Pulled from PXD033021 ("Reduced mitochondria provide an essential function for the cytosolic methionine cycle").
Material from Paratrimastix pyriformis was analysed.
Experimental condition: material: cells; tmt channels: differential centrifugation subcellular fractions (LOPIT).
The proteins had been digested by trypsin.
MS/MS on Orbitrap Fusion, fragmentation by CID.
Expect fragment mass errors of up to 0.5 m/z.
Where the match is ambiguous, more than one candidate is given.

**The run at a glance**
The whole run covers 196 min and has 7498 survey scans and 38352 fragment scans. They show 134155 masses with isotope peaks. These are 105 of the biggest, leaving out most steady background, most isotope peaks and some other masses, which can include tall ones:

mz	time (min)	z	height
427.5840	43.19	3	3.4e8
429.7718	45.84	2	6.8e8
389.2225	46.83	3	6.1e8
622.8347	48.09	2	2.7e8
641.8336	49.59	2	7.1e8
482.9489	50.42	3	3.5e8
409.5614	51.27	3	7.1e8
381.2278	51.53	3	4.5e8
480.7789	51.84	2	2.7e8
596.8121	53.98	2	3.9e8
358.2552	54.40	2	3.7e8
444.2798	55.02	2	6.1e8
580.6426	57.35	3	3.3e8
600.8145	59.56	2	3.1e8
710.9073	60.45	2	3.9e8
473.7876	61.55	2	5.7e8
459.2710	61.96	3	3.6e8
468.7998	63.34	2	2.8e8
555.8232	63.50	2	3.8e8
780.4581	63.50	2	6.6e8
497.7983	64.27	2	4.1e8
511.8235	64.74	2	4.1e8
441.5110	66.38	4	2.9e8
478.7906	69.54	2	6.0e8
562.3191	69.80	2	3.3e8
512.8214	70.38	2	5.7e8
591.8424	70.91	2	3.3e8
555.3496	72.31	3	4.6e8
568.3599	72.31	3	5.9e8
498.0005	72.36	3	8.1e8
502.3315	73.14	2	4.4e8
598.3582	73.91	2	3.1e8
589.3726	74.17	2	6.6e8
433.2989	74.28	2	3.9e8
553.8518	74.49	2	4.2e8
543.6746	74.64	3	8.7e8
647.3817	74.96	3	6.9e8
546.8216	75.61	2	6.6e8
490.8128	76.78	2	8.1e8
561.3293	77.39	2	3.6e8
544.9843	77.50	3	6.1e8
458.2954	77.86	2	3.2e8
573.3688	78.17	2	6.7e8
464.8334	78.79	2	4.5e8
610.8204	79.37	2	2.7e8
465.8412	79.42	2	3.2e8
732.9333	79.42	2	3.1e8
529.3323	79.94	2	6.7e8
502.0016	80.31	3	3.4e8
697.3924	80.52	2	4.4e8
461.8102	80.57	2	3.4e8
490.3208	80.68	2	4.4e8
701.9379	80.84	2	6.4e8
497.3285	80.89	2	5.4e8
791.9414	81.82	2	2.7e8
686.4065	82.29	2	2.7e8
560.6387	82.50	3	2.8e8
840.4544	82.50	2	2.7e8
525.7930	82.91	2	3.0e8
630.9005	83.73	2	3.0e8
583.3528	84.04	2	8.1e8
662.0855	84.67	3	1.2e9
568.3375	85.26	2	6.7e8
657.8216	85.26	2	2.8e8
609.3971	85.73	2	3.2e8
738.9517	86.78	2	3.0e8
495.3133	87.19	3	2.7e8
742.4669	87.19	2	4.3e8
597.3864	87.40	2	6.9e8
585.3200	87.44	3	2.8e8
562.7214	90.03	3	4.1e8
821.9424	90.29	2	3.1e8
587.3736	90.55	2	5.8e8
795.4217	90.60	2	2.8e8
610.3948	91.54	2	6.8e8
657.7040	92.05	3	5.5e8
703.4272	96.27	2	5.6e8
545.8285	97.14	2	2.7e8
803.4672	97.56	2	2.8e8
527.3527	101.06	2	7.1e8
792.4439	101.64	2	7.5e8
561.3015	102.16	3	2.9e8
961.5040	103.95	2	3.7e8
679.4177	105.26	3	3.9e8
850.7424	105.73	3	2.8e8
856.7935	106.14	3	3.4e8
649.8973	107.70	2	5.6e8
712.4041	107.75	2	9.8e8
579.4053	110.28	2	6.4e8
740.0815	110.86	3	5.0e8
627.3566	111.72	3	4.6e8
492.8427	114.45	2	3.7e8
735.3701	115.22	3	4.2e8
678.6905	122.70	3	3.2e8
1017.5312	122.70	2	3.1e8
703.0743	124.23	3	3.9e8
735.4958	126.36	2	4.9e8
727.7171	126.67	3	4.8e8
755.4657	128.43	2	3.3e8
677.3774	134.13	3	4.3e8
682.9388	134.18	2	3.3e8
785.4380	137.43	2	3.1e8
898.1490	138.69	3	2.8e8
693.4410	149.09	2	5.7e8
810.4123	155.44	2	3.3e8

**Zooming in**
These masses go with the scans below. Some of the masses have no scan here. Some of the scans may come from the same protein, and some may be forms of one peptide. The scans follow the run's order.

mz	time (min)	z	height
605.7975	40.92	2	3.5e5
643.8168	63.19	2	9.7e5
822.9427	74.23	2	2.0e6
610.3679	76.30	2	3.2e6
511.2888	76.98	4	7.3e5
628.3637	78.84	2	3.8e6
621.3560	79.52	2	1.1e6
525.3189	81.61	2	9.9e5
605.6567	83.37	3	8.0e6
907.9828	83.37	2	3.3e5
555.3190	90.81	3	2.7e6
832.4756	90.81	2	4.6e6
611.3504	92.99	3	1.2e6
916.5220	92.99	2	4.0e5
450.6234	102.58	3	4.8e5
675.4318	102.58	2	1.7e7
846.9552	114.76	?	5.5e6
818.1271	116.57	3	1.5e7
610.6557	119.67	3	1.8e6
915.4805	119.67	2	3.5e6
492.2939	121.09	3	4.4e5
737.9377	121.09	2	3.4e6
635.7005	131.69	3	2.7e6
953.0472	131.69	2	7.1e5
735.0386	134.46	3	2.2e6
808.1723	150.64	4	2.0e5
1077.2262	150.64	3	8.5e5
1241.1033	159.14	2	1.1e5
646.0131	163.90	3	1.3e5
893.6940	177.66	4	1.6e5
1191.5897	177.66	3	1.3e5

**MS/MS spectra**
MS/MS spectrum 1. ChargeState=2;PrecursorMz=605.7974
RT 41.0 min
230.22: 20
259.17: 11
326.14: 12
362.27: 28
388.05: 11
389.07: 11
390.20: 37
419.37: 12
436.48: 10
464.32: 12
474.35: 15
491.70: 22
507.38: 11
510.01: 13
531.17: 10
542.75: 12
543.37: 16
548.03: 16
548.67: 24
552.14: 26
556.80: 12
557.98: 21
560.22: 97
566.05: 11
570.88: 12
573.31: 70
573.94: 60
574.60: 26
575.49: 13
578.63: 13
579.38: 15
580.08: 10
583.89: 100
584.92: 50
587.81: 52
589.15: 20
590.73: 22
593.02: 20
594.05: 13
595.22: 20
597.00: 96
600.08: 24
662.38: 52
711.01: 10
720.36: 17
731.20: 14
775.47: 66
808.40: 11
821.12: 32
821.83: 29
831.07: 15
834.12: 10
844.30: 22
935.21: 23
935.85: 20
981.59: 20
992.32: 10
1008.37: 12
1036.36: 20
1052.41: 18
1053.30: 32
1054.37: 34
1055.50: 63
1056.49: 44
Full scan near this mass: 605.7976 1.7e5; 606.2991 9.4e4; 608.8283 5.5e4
Leading candidate: [+229.1629]-C[+57.0215]TGNLC[+57.0215]TR
Chance of being right: 99%
Protein: Vacuolar protein sorting-associated protein 29 (PAPYR_1589, A0ABQ8URZ9)
Peak identities:
  597.00 prec-H2O^2
  775.47 b(5)
  662.38 b(4)
  390.20 b(1)
  821.12 y(7)
  362.27 a(1)
  1036.36 b(7)
  720.36 y(6)
  259.17 y(2)-NH3

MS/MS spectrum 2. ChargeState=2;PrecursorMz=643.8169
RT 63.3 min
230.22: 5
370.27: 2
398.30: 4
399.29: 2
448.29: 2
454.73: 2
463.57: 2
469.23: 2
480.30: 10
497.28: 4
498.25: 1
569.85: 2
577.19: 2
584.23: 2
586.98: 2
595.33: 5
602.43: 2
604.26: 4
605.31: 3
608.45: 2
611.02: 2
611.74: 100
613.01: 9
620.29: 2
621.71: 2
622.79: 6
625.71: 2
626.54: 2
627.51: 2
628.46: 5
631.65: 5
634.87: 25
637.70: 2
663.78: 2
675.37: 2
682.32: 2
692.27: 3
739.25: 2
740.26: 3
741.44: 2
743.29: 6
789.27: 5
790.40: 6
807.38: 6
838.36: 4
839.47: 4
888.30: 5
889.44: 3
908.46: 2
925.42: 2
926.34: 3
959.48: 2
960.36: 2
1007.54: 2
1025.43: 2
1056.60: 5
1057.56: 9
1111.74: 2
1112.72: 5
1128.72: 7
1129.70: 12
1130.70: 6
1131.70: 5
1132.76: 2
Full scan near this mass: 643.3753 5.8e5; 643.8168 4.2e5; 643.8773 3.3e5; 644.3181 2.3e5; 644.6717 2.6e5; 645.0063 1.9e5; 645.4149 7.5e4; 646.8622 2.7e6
Leading candidate: [+229.1629]-VTM[+15.9949]DDFASR
Chance of being right: 99%
Protein: Phytoene desaturase (PAPYR_2440, A0ABQ8UQD9)
Peak identities:
  634.87 prec-H2O^2
  480.30 y(4)
  807.38 b(5)
  595.33 y(5)
  1112.72 b(8)
  789.27 b(5)-H2O
  1025.43 b(7)

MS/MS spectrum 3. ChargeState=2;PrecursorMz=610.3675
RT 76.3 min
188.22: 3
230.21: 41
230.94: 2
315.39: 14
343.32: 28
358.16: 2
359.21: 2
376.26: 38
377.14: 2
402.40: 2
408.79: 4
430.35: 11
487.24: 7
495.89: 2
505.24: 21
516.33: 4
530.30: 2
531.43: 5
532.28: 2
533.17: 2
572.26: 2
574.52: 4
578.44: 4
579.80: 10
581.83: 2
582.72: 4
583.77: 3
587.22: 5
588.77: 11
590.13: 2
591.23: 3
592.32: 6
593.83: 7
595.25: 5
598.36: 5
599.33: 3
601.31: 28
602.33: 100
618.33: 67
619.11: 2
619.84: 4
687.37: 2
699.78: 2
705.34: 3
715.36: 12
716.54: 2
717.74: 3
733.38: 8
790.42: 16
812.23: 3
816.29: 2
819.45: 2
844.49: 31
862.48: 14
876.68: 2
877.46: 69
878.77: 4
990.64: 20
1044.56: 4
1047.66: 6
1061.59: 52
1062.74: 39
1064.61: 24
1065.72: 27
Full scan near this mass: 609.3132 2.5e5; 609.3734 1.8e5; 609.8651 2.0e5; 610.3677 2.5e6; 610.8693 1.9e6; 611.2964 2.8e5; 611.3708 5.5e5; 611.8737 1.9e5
Leading candidate: [+229.1629]-ISGDLEK[+229.1629]
Chance of being right: 99%
Protein: Translocon-associated protein subunit gamma (PAPYR_2080, A0ABQ8UQS2)
Peak identities:
  602.33 b(4)
  877.46 y(6)
  618.33 y(3)
  376.26 y(1)
  844.49 b(6)
  343.32 b(1)
  505.24 y(2)
  790.42 y(5)
  715.36 b(5)
  430.35 b(2)
  733.38 y(4)
  716.54 b(5) M+1
  377.14 y(1) M+1

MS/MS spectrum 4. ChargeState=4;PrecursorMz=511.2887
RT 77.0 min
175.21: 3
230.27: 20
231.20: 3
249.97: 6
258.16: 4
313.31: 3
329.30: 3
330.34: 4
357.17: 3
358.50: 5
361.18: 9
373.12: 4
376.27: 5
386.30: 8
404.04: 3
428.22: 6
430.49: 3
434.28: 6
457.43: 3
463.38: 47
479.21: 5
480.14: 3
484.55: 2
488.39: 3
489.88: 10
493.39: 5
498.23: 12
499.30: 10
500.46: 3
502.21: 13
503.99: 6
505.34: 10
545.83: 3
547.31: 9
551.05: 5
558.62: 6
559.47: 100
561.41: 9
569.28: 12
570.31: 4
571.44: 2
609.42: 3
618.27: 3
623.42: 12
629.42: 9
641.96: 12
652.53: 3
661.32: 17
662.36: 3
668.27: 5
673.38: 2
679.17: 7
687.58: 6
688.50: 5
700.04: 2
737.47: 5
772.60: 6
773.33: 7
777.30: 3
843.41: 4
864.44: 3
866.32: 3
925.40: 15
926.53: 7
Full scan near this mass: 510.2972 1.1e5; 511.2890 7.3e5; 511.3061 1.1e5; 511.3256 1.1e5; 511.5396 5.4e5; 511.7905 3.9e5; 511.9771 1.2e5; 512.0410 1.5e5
Leading candidate: [+229.1629]-FGLNVK[+229.1629]PC[+57.0215]VAHADR
Chance of being right: 99%
Protein: von Willebrand factor type A domain (PAPYR_1358, A0ABQ8USR7)
Peak identities:
  559.47 b(6)^2
  463.38 y(8)^2
  661.32 b(4)
  925.40 y(8)
  498.23 y(4)
  623.42 b(13)^3
  641.96 y(9)^2
  569.28 y(5)
  547.31 b(3)
  561.41 b(11)^3
  361.18 y(3)
  926.53 y(8) M+1
  434.28 b(2)
  737.47 b(9)^2
  668.27 y(6)
  570.31 y(5) M+1
  175.21 y(1)
  662.36 b(4) M+1

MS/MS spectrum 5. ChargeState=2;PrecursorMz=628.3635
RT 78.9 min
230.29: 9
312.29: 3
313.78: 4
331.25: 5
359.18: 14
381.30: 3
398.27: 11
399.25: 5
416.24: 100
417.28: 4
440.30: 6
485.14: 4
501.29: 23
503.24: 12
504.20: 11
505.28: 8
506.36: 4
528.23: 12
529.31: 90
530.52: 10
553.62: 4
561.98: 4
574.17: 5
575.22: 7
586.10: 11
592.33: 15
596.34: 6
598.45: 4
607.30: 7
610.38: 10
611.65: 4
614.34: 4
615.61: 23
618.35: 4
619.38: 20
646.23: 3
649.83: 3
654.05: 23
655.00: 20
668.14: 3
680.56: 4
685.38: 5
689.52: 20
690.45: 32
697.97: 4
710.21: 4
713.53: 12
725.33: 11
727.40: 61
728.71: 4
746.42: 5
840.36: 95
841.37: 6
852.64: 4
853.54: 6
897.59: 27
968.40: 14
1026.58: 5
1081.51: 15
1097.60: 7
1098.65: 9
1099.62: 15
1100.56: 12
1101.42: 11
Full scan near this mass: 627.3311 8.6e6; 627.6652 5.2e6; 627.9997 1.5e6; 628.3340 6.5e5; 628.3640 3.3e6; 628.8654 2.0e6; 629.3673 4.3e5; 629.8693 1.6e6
Leading candidate: [+229.1629]-EGIPVDQIR
Chance of being right: 90%
Protein: von Willebrand factor type A domain (PAPYR_1358, A0ABQ8USR7)
Peak identities:
  416.24 y(3) or b(2)
  840.36 y(7) or b(6)
  529.31 b(3)
  727.40 y(6)
  897.59 y(8)
  501.29 a(3)
  619.38 prec-H2O^2
  1081.51 b(8)
  359.18 b(1)
  968.40 b(7)
  725.33 b(5)
  398.27 b(2)-H2O or y(3)-H2O
  331.25 a(1)
  598.45 a(4)

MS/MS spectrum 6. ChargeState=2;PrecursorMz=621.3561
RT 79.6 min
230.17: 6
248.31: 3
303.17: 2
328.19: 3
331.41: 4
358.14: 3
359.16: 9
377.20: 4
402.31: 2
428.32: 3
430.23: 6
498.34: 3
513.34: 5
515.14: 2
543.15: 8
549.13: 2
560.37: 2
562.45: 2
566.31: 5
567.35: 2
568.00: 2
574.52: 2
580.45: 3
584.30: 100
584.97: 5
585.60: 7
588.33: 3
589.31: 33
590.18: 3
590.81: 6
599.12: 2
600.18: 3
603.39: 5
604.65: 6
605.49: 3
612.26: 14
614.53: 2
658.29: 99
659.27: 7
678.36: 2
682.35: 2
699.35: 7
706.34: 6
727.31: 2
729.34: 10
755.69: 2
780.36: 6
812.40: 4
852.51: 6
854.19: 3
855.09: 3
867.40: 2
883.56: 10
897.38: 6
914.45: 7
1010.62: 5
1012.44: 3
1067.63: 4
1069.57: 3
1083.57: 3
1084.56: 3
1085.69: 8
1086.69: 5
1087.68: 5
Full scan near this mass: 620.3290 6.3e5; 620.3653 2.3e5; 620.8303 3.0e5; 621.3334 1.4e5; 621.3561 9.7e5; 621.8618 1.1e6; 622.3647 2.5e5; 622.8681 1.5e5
Leading candidate: [+229.1629]-EALDAPALGR
Chance of being right: 99%
Protein: von Willebrand factor type A domain (PAPYR_1358, A0ABQ8USR7)
Peak identities:
  584.30 y(6)
  658.29 b(4)
  612.26 prec-H2O^2
  729.34 b(5)
  883.56 y(9)
  359.16 b(1)
  543.15 b(3)
  699.35 y(7)
  659.27 b(4) M+1
  430.23 b(2)
  897.38 b(7)
  1010.62 b(8)
  566.31 y(6)-H2O
  513.34 y(5)
  812.40 y(8)
  1067.63 b(9)
  328.19 y(3)-NH3
  682.35 y(7)-NH3

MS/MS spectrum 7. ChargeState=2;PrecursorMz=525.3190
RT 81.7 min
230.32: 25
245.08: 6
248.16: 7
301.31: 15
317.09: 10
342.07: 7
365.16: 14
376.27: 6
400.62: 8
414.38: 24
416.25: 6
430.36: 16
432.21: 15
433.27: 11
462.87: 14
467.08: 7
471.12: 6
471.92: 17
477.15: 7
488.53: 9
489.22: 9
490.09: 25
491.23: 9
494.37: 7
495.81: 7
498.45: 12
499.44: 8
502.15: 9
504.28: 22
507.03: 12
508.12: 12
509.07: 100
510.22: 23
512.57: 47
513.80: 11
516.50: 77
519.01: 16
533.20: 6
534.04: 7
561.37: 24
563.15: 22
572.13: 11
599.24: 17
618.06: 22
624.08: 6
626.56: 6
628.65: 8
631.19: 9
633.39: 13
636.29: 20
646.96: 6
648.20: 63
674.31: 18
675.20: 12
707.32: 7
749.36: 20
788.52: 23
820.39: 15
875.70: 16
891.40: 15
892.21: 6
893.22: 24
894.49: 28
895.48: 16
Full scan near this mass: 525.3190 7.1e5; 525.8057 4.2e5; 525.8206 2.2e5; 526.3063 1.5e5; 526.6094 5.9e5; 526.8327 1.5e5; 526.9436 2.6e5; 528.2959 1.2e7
Leading candidate: [+229.1629]-AIFLNSR
Chance of being right: 80%
Next best: another sequence or form (20%)
Protein: General transcriptional corepressor trfA (PAPYR_2275, A0ABQ8UPZ8), if the peptide is right
Peak identities:
  516.50 prec-H2O^2
  561.37 b(3)
  414.38 b(2)
  788.52 b(5)
  636.29 y(5)
  749.36 y(6)
  674.31 b(4)
  875.70 b(6)
  301.31 b(1)
  489.22 y(4)
  376.27 y(3)
  533.20 a(3)

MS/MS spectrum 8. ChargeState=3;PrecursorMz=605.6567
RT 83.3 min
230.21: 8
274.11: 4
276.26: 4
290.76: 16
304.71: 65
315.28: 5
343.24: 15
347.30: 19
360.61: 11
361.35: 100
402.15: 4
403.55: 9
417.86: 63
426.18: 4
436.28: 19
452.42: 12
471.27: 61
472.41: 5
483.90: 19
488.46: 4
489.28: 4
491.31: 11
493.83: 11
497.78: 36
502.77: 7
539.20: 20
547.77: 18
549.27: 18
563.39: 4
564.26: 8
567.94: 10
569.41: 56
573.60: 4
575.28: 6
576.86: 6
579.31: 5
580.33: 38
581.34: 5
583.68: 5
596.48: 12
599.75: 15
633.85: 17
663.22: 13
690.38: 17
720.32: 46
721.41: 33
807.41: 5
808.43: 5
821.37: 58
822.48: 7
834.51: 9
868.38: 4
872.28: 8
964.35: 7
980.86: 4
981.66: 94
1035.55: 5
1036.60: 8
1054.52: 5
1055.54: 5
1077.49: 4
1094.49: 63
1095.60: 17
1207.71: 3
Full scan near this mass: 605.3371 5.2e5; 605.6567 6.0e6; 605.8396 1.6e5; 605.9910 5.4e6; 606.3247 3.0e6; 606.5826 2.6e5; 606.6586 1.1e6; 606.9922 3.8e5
Leading candidate: [+229.1629]-IQHILC[+57.0215]TGNLC[+57.0215]TR
Chance of being right: 99%
Protein: Vacuolar protein sorting-associated protein 29 (PAPYR_1589, A0ABQ8URZ9)
Peak identities:
  304.71 b(3)^2
  1094.49 y(9)
  417.86 b(5)^2
  471.27 b(2)
  821.37 y(7)
  720.32 y(6)
  580.33 a(3)
  497.78 b(6)^2
  436.28 y(3)
  549.27 y(4)
  547.77 y(9)^2
  633.85 b(9)^2
  690.38 b(10)^2
  343.24 b(1)
  599.75 prec-H2O^3
  663.22 y(5)
  491.31 y(8)^2
  360.61 y(6)^2
  567.94 b(8)-H2O^2
  834.51 b(5)
  822.48 y(7) M+1
  964.35 y(8)-NH3
  576.86 b(8)^2
  472.41 b(2) M+1
  315.28 a(1)
  276.26 y(2)
  402.15 y(7)-H2O^2
  1207.71 y(10)

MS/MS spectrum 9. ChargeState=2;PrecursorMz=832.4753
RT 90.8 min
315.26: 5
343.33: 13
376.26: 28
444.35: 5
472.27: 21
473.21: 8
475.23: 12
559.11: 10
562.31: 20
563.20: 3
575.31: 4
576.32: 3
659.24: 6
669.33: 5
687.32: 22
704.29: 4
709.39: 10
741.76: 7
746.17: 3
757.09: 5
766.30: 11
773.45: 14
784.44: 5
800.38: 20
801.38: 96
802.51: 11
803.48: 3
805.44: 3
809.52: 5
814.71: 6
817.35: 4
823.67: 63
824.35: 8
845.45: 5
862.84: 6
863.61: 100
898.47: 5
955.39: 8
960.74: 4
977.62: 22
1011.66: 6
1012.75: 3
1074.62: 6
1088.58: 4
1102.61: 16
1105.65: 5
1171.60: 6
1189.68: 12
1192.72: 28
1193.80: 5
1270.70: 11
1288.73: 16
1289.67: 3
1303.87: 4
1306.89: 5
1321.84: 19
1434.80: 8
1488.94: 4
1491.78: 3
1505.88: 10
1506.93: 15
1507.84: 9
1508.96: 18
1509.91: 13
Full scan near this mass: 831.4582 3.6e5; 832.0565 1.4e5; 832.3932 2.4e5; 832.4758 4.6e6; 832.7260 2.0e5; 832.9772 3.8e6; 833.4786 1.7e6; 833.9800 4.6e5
Leading candidate: [+229.1629]-LESQNPGFSVK[+229.1629]
Chance of being right: 99%
Protein: Cysteine synthase (PAPYR_5938, A0ABQ8UGJ7)
Peak identities:
  863.61 y(6)
  801.38 b(5)
  823.67 prec-H2O^2
  376.26 y(1)
  1192.72 y(9)
  977.62 y(7)
  687.32 b(4)
  472.27 b(2)
  562.31 y(3)
  1321.84 y(10)
  1102.61 b(8)
  1288.73 b(10)
  773.45 a(5)
  343.33 b(1)
  475.23 y(2)
  1189.68 b(9)
  1270.70 b(10)-H2O
  766.30 y(5)
  802.51 b(5) M+1
  559.11 b(3)
  709.39 y(4)
  955.39 b(7)
  473.21 b(2) M+1
  1074.62 a(8)
  1171.60 b(9)-H2O
  659.24 a(4)
  315.26 a(1)
  898.47 b(6)
  1193.80 y(9) M+1
  444.35 a(2)
  845.45 y(6)-H2O
  669.33 b(4)-H2O
  1105.65 y(8)
  784.44 b(5)-NH3
  1088.58 y(8)-NH3
  1289.67 b(10) M+1
  563.20 y(3) M+1

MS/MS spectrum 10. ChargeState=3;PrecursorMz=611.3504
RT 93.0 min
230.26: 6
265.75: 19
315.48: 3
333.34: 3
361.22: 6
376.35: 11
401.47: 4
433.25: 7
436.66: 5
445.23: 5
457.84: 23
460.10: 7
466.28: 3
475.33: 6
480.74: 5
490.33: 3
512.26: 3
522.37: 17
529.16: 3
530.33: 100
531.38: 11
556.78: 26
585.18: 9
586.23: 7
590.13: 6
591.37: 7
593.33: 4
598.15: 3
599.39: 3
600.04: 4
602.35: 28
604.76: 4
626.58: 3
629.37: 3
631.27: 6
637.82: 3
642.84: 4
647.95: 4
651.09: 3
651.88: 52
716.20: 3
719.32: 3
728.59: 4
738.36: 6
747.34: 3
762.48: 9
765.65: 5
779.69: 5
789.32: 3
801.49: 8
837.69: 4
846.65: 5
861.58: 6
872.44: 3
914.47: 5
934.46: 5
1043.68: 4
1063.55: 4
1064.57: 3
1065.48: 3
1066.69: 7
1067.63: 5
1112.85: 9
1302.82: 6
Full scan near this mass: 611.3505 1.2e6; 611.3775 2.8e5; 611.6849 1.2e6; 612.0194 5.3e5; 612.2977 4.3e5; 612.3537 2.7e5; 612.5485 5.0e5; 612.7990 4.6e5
Leading candidate: [+229.1629]-SVVATGGIEC[+57.0215]VPGK[+229.1629]
Chance of being right: 99%
Protein: Cysteine synthase (PAPYR_5938, A0ABQ8UGJ7)
Peak identities:
  530.33 y(3)
  651.88 b(11)^2
  602.35 b(10)^2
  457.84 b(8)^2
  265.75 y(3)^2
  522.37 b(9)^2
  376.35 y(1)
  531.38 y(3) M+1
  801.49 b(7)
  433.25 y(2)
  1302.82 b(11)
  914.47 b(8)
  1043.68 b(9)
  629.37 y(4)
  789.32 y(5)

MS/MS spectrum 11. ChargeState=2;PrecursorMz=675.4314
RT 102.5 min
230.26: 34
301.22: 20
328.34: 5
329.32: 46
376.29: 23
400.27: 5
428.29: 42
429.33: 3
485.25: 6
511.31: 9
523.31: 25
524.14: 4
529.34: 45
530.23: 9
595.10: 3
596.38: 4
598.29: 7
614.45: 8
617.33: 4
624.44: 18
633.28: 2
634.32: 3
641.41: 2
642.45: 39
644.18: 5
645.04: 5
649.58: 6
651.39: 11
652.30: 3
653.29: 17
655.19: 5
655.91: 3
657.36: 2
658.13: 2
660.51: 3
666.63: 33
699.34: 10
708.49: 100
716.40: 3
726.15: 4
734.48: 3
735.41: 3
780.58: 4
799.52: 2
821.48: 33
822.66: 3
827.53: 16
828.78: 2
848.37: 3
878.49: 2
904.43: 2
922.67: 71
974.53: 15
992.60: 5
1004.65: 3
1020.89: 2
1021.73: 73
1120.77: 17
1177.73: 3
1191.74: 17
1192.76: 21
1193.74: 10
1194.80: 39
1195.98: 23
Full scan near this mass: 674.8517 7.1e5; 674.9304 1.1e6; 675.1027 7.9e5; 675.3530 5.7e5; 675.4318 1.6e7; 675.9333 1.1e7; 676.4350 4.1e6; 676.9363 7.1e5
Leading candidate: [+229.1629]-VVTIGQFK[+229.1629]
Chance of being right: 99%
Protein: Vacuolar protein sorting-associated protein 29 (PAPYR_1589, A0ABQ8URZ9)
Peak identities:
  708.49 y(4)
  1021.73 y(7)
  922.67 y(6)
  329.32 b(1)
  529.34 b(3)
  428.29 b(2)
  642.45 b(4)
  821.48 y(5)
  666.63 prec-H2O^2
  523.31 y(2)
  376.29 y(1)
  301.22 a(1)
  624.44 b(4)-H2O
  827.53 b(6)
  974.53 b(7)
  651.39 y(3)
  699.34 b(5)
  511.31 b(3)-H2O
  530.23 b(3) M+1
  614.45 a(4)
  400.27 a(2)
  524.14 y(2) M+1
  822.66 y(5) M+1
  429.33 b(2) M+1
  634.32 y(3)-NH3
  1004.65 y(7)-NH3
  652.30 y(3) M+1
  799.52 a(6)

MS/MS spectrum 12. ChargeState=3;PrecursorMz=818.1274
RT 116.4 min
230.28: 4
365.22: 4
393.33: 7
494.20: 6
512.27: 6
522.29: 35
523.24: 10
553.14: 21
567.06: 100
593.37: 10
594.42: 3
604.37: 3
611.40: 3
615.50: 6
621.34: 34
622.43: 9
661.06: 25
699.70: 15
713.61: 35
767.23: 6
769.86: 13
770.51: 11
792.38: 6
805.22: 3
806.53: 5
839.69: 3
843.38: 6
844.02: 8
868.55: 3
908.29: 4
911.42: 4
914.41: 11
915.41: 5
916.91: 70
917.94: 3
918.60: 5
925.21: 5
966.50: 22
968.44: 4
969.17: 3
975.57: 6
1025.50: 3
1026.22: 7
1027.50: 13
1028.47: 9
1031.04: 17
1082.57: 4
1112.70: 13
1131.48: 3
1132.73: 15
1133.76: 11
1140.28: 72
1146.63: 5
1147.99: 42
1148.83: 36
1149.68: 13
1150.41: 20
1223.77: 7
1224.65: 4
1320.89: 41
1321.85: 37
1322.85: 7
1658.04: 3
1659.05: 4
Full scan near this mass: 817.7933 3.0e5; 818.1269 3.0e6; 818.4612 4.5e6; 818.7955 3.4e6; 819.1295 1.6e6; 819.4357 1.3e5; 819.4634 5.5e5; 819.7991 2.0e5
Leading candidate: [+229.1629]-YEVPGK[+229.1629]PPVIFYSNLDR
Chance of being right: 99%
Protein: Phytoene desaturase (PAPYR_2440, A0ABQ8UQD9)
Peak identities:
  567.06 b(6)^2
  916.91 y(14)^2
  1320.89 y(11)
  1321.85 y(11) M+1
  522.29 b(2)
  713.61 b(9)^2
  621.34 b(3)
  661.06 y(11)^2
  966.50 y(15)^2
  1031.04 y(16)^2
  1132.73 b(6)
  769.86 b(10)^2
  1027.50 y(8)
  1133.76 b(6) M+1
  914.41 y(7)
  593.37 a(3)
  523.24 b(2) M+1
  622.43 b(3) M+1
  1028.47 y(8) M+1
  393.33 b(1)
  1223.77 y(10)
  494.20 a(2)
  843.38 b(11)^2
  615.50 b(7)^2
  767.23 y(6)
  915.41 y(7) M+1
  925.21 b(12)^2
  1224.65 y(10) M+1
  1082.57 b(15)^2
  968.44 b(13)^2
  365.22 a(1)
  839.69 y(12)^2
  1025.50 b(14)^2
  604.37 y(5)

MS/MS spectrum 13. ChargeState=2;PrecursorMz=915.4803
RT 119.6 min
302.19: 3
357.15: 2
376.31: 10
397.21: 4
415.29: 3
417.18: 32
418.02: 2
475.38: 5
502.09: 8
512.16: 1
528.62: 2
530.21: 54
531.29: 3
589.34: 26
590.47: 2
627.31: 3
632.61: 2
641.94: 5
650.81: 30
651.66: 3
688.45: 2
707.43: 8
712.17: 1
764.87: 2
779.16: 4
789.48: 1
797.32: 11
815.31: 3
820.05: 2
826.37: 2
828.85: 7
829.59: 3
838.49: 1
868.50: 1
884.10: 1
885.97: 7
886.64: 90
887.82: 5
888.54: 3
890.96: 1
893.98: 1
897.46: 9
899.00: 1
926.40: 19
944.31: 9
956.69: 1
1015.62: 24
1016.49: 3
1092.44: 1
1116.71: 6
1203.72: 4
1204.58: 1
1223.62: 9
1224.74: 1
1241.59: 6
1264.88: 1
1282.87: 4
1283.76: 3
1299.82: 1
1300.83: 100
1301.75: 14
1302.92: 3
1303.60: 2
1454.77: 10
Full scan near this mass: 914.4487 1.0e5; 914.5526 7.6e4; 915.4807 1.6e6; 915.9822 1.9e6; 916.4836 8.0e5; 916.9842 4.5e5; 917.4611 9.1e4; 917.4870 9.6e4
Leading candidate: [+42.0106]-MQDLPSTEPTVNVK[+229.1629]
Chance of being right: 99%
Protein: Ribosome biogenesis protein YTM1 (PAPYR_5382, A0ABQ8UKU6)
Peak identities:
  1300.83 y(10)
  886.64 y(6)
  530.21 b(4)
  417.18 b(3)
  650.81 y(10)^2
  589.34 y(3)
  1015.62 y(7)
  926.40 b(8)-H2O
  1301.75 y(10) M+1
  797.32 b(7)-H2O
  376.31 y(1)
  1454.77 b(13)
  1223.62 b(11)-H2O
  944.31 b(8)
  707.43 y(11)^2
  1241.59 b(11)
  1116.71 y(8)
  887.82 y(6) M+1
  475.38 y(2)
  641.94 y(10)-H2O^2
  1203.72 y(9)
  1282.87 y(10)-H2O
  1016.49 y(7) M+1
  627.31 b(5)
  531.29 b(4) M+1
  302.19 b(2)
  815.31 b(7)
  590.47 y(3) M+1
  418.02 b(3) M+1
  688.45 y(4)
  1224.74 b(11)-H2O M+1
  1204.58 y(9) M+1

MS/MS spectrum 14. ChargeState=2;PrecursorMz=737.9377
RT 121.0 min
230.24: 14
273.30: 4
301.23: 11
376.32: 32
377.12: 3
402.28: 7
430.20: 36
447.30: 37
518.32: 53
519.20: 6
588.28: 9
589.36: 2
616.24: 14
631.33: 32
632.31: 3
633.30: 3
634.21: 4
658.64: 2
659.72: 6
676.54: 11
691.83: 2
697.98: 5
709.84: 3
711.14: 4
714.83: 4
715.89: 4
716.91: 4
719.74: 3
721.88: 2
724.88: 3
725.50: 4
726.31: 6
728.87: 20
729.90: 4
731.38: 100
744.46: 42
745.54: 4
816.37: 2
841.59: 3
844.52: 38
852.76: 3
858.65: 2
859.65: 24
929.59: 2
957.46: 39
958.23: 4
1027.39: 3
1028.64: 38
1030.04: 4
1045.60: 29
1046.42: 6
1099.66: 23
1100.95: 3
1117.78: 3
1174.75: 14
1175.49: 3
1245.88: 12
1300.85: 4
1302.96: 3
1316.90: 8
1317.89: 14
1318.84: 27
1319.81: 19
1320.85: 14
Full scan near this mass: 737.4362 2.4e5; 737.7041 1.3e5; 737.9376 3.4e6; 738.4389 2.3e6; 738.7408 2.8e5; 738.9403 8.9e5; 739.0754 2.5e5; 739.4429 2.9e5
Leading candidate: [+229.1629]-AEWDLLAAK[+229.1629]
Chance of being right: 99%
Protein: von Willebrand factor type A domain (PAPYR_1358, A0ABQ8USR7)
Peak identities:
  731.38 b(4)
  518.32 y(3)
  744.46 y(5)
  957.46 b(6)
  844.52 b(5)
  1028.64 b(7)
  447.30 y(2)
  430.20 b(2)
  376.32 y(1)
  631.33 y(4)
  1045.60 y(7)
  859.65 y(6)
  1099.66 b(8)
  728.87 prec-H2O^2
  616.24 b(3)
  1174.75 y(8)
  301.23 b(1)
  588.28 a(3)
  402.28 a(2)
  1046.42 y(7) M+1
  519.20 y(3) M+1
  745.54 y(5) M+1
  273.30 a(1)
  632.31 y(4) M+1
  841.59 y(6)-H2O
  377.12 y(1) M+1
  929.59 a(6)

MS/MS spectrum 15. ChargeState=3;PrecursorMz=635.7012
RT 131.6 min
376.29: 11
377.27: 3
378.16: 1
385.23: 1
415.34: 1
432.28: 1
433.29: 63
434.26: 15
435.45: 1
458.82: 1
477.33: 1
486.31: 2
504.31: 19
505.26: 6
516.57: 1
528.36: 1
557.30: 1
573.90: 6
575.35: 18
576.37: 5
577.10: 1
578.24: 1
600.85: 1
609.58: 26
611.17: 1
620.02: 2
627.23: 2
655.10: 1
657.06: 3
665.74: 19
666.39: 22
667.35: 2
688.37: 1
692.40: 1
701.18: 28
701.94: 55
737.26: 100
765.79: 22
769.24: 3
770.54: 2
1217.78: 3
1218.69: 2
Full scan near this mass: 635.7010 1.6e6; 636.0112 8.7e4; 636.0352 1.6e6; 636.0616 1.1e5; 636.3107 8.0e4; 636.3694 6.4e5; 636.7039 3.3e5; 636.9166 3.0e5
Leading candidate: [+229.1629]-VAQQIFDDAIAAGK[+229.1629]
Chance of being right: 99%
Protein: von Willebrand factor type A domain (PAPYR_1358, A0ABQ8USR7)
Peak identities:
  737.26 b(12)^2
  433.29 y(2)
  701.18 b(11)^2
  609.58 b(9)^2
  765.79 b(13)^2
  665.74 b(10)^2
  504.31 y(3)
  575.35 y(4)
  434.26 y(2) M+1
  376.29 y(1)
  505.26 y(3) M+1
  573.90 b(8)^2
  576.37 y(4) M+1
  657.06 b(10)-H2O^2
  377.27 y(1) M+1
  1217.78 b(9)
  1218.69 b(9) M+1
  528.36 b(3)

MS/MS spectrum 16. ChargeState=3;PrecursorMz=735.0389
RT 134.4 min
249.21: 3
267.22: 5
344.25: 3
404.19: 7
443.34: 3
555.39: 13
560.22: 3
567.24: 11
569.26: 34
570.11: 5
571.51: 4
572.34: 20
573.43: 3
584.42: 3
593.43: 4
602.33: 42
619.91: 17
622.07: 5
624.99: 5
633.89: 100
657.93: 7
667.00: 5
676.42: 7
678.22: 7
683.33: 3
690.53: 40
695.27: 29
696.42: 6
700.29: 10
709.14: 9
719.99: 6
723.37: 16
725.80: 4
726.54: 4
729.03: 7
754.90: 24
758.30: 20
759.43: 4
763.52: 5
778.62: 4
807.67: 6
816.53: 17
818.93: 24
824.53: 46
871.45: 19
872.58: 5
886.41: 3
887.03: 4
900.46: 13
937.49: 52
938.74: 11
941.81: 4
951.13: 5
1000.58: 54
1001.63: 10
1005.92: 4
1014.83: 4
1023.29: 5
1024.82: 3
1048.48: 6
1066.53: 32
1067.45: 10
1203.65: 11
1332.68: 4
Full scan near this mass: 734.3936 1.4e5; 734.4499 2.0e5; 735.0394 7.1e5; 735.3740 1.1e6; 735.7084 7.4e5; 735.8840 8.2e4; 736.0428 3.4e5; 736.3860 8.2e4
Leading candidate: [+229.1629]-NVEWLEHELEQYTQR
Chance of being right: 99%
Protein: Clusterin-associated protein 1 (PAPYR_6152, A0ABQ8UN78)
Peak identities:
  633.89 b(8)^2
  1000.58 b(6)
  937.49 y(7)
  824.53 y(6)
  602.33 y(9)^2
  690.53 b(9)^2
  569.26 b(7)^2
  1066.53 y(8)
  695.27 y(5)
  754.90 b(10)^2
  818.93 b(11)^2
  572.34 b(3)
  758.30 b(4)
  871.45 b(5)
  816.53 y(12)^2
  723.37 y(11)^2
  555.39 b(3)-NH3
  900.46 b(12)^2
  567.24 y(4)
  1203.65 y(9)
  1001.63 b(6) M+1
  1067.45 y(8) M+1
  404.19 y(3)
  696.42 y(5) M+1
  1048.48 y(8)-H2O
  667.00 y(10)^2
  951.13 b(13)^2
  872.58 b(5) M+1
  1332.68 y(10)
  759.43 b(4) M+1
  573.43 b(3) M+1
  344.25 b(1)
  443.34 b(2)

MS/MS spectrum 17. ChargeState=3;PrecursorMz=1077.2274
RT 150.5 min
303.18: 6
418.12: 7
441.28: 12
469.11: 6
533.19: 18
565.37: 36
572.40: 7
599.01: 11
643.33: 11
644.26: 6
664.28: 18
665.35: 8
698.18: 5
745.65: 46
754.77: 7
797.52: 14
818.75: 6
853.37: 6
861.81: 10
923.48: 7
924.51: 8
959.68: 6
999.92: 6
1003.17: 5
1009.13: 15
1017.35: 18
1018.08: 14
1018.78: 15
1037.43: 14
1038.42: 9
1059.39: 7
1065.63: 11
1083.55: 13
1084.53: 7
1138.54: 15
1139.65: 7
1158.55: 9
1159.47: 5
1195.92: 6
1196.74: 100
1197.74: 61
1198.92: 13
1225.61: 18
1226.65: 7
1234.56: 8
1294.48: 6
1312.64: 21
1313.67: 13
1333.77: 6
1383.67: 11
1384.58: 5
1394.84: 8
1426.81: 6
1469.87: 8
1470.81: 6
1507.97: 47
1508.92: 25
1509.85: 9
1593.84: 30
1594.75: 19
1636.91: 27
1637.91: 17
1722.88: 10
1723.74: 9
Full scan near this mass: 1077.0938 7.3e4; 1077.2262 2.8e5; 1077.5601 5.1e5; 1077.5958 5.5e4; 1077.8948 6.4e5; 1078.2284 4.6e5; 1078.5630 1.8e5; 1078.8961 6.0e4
Leading candidate: [+229.1629]-VQDAPLTEIPTIEPIASSTNC[+57.0215]VVFDGAR
Chance of being right: 99%
Protein: von Willebrand factor type A domain (PAPYR_1358, A0ABQ8USR7)
Peak identities:
  1196.74 b(9)
  1197.74 b(9) M+1
  1507.97 b(12)
  565.37 y(5)
  1593.84 y(15)
  1636.91 b(13)
  1508.92 b(12) M+1
  1312.64 y(12)
  1594.75 y(15) M+1
  664.28 y(6)
  1017.35 y(19)^2
  1225.61 y(11)
  1637.91 b(13) M+1
  1138.54 y(10)
  1037.43 y(9)
  797.52 y(15)^2
  1313.67 y(12) M+1
  1083.55 b(8)
  1383.67 y(13)
  643.33 b(4)
  1065.63 b(8)-H2O
  599.01 b(9)^2
  1722.88 y(16)
  861.81 y(16)^2
  1723.74 y(16) M+1
  1038.42 y(9) M+1
  665.35 y(6) M+1
  1234.56 b(21)^2
  1394.84 b(11)
  924.51 b(15)^2
  1226.65 y(11) M+1
  1139.65 y(10) M+1
  572.40 b(3)
  1084.53 b(8) M+1
  923.48 y(8)
  418.12 y(4)
  644.26 b(4) M+1
  959.68 b(16)^2
  303.18 y(3)
  1003.17 b(17)^2
  1384.58 y(13) M+1

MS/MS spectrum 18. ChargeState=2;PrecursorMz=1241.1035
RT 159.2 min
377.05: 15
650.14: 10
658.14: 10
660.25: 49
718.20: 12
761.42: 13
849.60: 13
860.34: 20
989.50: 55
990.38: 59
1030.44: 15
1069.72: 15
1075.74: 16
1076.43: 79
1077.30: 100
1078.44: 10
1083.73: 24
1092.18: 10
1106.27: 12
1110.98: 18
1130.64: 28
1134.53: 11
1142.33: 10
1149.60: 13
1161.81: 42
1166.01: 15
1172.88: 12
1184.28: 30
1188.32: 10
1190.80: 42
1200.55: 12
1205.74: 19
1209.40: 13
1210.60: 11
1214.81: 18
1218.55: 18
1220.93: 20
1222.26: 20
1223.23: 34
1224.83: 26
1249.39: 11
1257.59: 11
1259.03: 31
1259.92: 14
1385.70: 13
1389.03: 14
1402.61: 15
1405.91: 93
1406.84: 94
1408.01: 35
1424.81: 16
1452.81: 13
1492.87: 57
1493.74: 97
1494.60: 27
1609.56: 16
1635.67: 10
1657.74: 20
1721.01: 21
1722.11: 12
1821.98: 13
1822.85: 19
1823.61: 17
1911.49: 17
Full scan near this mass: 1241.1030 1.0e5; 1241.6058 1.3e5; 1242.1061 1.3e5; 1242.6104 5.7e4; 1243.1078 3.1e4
Leading candidate: [+229.1629]-FIINPGSATGAFSPMTPDAC[+57.0215]PT
Chance of being right: 75%
Next best: another sequence or form (25%)
Protein: Vacuolar protein sorting-associated protein 29 (PAPYR_1589, A0ABQ8URZ9), if the peptide is right
Peak identities:
  1406.84 b(12) M+1
  1405.91 b(12)
  1076.43 y(10)
  1492.87 b(13)
  989.50 y(9)
  660.25 y(6)
  1223.23 y(11)
  1259.03 b(11)
  1130.64 b(9)
  1721.01 b(15)
  377.05 y(3) or b(1)
  1259.92 b(11) M+1
  1452.81 y(14)
  1821.98 b(16)
  761.42 y(7)
  1722.11 b(15) M+1

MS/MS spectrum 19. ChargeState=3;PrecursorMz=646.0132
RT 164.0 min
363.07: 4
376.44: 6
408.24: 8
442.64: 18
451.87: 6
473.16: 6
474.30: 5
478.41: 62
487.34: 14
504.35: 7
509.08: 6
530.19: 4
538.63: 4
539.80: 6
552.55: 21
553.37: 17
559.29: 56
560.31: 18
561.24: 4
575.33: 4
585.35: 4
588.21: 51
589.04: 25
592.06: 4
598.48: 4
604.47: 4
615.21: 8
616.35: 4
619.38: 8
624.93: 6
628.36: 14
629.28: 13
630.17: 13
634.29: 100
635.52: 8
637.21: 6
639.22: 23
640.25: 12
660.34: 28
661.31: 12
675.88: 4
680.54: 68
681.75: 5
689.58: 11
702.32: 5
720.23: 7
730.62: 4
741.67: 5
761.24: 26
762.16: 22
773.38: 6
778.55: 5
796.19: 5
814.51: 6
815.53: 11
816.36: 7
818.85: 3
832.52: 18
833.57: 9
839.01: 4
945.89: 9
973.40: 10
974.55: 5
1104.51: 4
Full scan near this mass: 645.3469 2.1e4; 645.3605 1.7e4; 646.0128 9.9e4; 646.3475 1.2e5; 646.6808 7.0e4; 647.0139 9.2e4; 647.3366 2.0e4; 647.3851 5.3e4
Leading candidate: [+229.1629]-MVELLSAMATTPWTR
Chance of being right: 99%
Protein: Uncharacterized protein (PAPYR_9780, A0ABQ8UCD9)
Peak identities:
  680.54 b(11)-H2O^2
  478.41 b(7)-H2O^2
  559.29 y(4)
  588.21 b(9)^2
  660.34 y(5)
  761.24 y(6)
  639.22 b(10)^2
  832.52 y(7)
  560.31 y(4) M+1
  487.34 b(7)^2
  661.31 y(5) M+1
  689.58 b(11)^2
  815.53 b(5)
  973.40 b(7)
  833.57 y(7) M+1
  816.36 b(5) M+1
  974.55 b(7) M+1
  702.32 b(4)

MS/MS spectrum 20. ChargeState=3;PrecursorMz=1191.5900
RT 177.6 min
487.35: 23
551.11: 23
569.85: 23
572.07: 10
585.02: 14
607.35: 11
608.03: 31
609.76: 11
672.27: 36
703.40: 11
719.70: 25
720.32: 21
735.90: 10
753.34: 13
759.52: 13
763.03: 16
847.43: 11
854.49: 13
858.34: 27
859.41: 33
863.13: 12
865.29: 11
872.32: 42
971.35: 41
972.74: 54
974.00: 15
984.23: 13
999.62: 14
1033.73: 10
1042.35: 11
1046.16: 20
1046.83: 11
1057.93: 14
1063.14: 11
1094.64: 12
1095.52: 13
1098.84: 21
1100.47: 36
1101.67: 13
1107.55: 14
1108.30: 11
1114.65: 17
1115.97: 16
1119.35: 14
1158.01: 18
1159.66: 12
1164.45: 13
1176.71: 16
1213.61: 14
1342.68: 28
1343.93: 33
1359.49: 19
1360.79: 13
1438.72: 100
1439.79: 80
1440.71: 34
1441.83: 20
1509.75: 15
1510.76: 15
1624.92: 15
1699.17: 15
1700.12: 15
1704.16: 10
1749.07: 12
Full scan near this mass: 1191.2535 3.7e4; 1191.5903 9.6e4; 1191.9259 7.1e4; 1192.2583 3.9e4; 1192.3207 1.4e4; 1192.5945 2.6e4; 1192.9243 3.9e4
Leading candidate: [+229.1629]-ISEEALVEIEYIESDLAPLEQIC[+57.0215]EC[+57.0215]PHR as its M+1 isotope
Chance of being right: 90%
Protein: Ribosome biogenesis protein YTM1 (PAPYR_5382, A0ABQ8UKU6)
Peak identities:
  1438.72 y(11)
  1439.79 y(11) M+1
  872.32 b(6)
  971.35 y(7)
  1100.47 b(8)
  1342.68 b(10)
  858.34 y(6)
  551.11 y(4)-H2O or b(8)^2
  1115.97 b(18)^2 or y(18)^2
  1510.76 y(12) M+1
  1509.75 y(12)
  1699.17 b(27)^2
  1213.61 b(9)
  854.49 b(6)-H2O
  1101.67 b(8) M+1
  759.52 b(5)

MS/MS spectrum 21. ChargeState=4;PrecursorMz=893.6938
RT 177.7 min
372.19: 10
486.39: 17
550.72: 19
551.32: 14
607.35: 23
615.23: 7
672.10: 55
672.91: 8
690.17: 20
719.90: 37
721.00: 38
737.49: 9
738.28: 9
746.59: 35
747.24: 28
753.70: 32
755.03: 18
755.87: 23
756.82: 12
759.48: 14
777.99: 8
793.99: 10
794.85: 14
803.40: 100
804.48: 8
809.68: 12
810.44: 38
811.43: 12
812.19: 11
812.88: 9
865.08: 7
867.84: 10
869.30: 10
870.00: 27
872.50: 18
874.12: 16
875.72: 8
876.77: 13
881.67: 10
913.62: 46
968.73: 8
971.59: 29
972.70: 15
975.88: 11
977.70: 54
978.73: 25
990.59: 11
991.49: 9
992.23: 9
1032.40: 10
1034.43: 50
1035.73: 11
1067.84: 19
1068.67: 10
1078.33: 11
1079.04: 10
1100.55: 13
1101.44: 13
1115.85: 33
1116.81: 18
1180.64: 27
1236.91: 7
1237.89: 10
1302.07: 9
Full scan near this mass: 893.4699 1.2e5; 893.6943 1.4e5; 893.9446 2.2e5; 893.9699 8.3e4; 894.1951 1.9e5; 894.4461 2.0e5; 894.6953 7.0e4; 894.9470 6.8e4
Leading candidate: [+229.1629]-ISEEALVEIEYIESDLAPLEQIC[+57.0215]EC[+57.0215]PHR
Chance of being right: 99%
Protein: Ribosome biogenesis protein YTM1 (PAPYR_5382, A0ABQ8UKU6)
Peak identities:
  977.70 y(16)^2
  1034.43 y(17)^2
  719.90 y(11)^2
  1115.85 y(18)^2
  753.70 b(11)^2
  971.59 b(7) or y(7)
  1067.84 b(17)^2
  872.50 b(6)
  486.39 y(7)^2 or b(7)^2
  759.48 b(5)
  1100.55 b(8)
  975.88 b(15)^2
  1032.40 b(16)^2
  869.30 y(14)^2
  968.73 y(16)-H2O^2
  615.23 y(9)^2
  1236.91 y(20)^2

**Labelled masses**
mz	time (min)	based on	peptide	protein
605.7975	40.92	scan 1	[+229.1629]-C[+57.0215]TGNLC[+57.0215]TR	Vacuolar protein sorting-associated protein 29 (A0ABQ8URZ9)
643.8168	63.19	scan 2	[+229.1629]-VTM[+15.9949]DDFASR	Phytoene desaturase (A0ABQ8UQD9)
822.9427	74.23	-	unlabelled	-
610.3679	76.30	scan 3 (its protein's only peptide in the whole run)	[+229.1629]-ISGDLEK[+229.1629]	Translocon-associated protein subunit gamma (A0ABQ8UQS2) (rests on one peptide)
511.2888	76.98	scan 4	[+229.1629]-FGLNVK[+229.1629]PC[+57.0215]VAHADR	von Willebrand factor type A domain (A0ABQ8USR7)
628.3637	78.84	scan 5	[+229.1629]-EGIPVDQIR	von Willebrand factor type A domain (A0ABQ8USR7)
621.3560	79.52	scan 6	[+229.1629]-EALDAPALGR	von Willebrand factor type A domain (A0ABQ8USR7)
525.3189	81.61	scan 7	[+229.1629]-AIFLNSR (uncertain)	General transcriptional corepressor trfA (A0ABQ8UPZ8), if the peptide is right
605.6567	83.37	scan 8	[+229.1629]-IQHILC[+57.0215]TGNLC[+57.0215]TR	Vacuolar protein sorting-associated protein 29 (A0ABQ8URZ9)
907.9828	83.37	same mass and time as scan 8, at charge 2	[+229.1629]-IQHILC[+57.0215]TGNLC[+57.0215]TR	Vacuolar protein sorting-associated protein 29 (A0ABQ8URZ9)
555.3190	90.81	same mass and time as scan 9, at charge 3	[+229.1629]-LESQNPGFSVK[+229.1629]	Cysteine synthase (A0ABQ8UGJ7)
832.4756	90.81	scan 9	[+229.1629]-LESQNPGFSVK[+229.1629]	Cysteine synthase (A0ABQ8UGJ7)
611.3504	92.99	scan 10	[+229.1629]-SVVATGGIEC[+57.0215]VPGK[+229.1629]	Cysteine synthase (A0ABQ8UGJ7)
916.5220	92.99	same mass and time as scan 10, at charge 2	[+229.1629]-SVVATGGIEC[+57.0215]VPGK[+229.1629]	Cysteine synthase (A0ABQ8UGJ7)
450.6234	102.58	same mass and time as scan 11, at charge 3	[+229.1629]-VVTIGQFK[+229.1629]	Vacuolar protein sorting-associated protein 29 (A0ABQ8URZ9)
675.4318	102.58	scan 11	[+229.1629]-VVTIGQFK[+229.1629]	Vacuolar protein sorting-associated protein 29 (A0ABQ8URZ9)
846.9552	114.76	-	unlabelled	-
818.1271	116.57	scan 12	[+229.1629]-YEVPGK[+229.1629]PPVIFYSNLDR	Phytoene desaturase (A0ABQ8UQD9)
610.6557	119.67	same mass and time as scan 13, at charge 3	[+42.0106]-MQDLPSTEPTVNVK[+229.1629]	Ribosome biogenesis protein YTM1 (A0ABQ8UKU6)
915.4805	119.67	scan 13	[+42.0106]-MQDLPSTEPTVNVK[+229.1629]	Ribosome biogenesis protein YTM1 (A0ABQ8UKU6)
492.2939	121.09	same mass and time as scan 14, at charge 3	[+229.1629]-AEWDLLAAK[+229.1629]	von Willebrand factor type A domain (A0ABQ8USR7)
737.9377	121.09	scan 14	[+229.1629]-AEWDLLAAK[+229.1629]	von Willebrand factor type A domain (A0ABQ8USR7)
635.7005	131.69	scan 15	[+229.1629]-VAQQIFDDAIAAGK[+229.1629]	von Willebrand factor type A domain (A0ABQ8USR7)
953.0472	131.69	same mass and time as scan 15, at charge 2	[+229.1629]-VAQQIFDDAIAAGK[+229.1629]	von Willebrand factor type A domain (A0ABQ8USR7)
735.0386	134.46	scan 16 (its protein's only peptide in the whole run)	[+229.1629]-NVEWLEHELEQYTQR	Clusterin-associated protein 1 (A0ABQ8UN78) (rests on one peptide)
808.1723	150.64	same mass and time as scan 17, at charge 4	[+229.1629]-VQDAPLTEIPTIEPIASSTNC[+57.0215]VVFDGAR	von Willebrand factor type A domain (A0ABQ8USR7)
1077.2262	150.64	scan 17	[+229.1629]-VQDAPLTEIPTIEPIASSTNC[+57.0215]VVFDGAR	von Willebrand factor type A domain (A0ABQ8USR7)
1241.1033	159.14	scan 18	[+229.1629]-FIINPGSATGAFSPMTPDAC[+57.0215]PT (uncertain)	Vacuolar protein sorting-associated protein 29 (A0ABQ8URZ9), if the peptide is right
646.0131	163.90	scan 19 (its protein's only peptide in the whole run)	[+229.1629]-MVELLSAMATTPWTR	Uncharacterized protein (A0ABQ8UCD9) (rests on one peptide)
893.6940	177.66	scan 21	[+229.1629]-ISEEALVEIEYIESDLAPLEQIC[+57.0215]EC[+57.0215]PHR	Ribosome biogenesis protein YTM1 (A0ABQ8UKU6)
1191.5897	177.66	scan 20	[+229.1629]-ISEEALVEIEYIESDLAPLEQIC[+57.0215]EC[+57.0215]PHR as its M+1 isotope	Ribosome biogenesis protein YTM1 (A0ABQ8UKU6)

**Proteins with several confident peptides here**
- Scans 1, 8 and 11: 3 peptides of Vacuolar protein sorting-associated protein 29 (PAPYR_1589, A0ABQ8URZ9). These scans cover residues 37-49 and 80-87 of its 201 residues. Scan 18 may belong here too.
- Scans 2 and 12: 2 peptides of Phytoene desaturase (PAPYR_2440, A0ABQ8UQD9). These scans cover residues 103-119 and 189-197 of its 611 residues.
- Scans 4, 5, 6, 14, 15 and 17: 6 peptides of von Willebrand factor type A domain (PAPYR_1358, A0ABQ8USR7). These scans cover residues 14-55, 109-122, 420-429, 711-719 and 913-921 of its 952 residues.
- Scans 9 and 10: 2 peptides of Cysteine synthase (PAPYR_5938, A0ABQ8UGJ7). These scans cover residues 122-132 and 324-337 of its 444 residues.
- Scans 13, 20 and 21: 2 peptides of Ribosome biogenesis protein YTM1 (PAPYR_5382, A0ABQ8UKU6). These scans cover residues 1-14 and 78-105 of its 510 residues.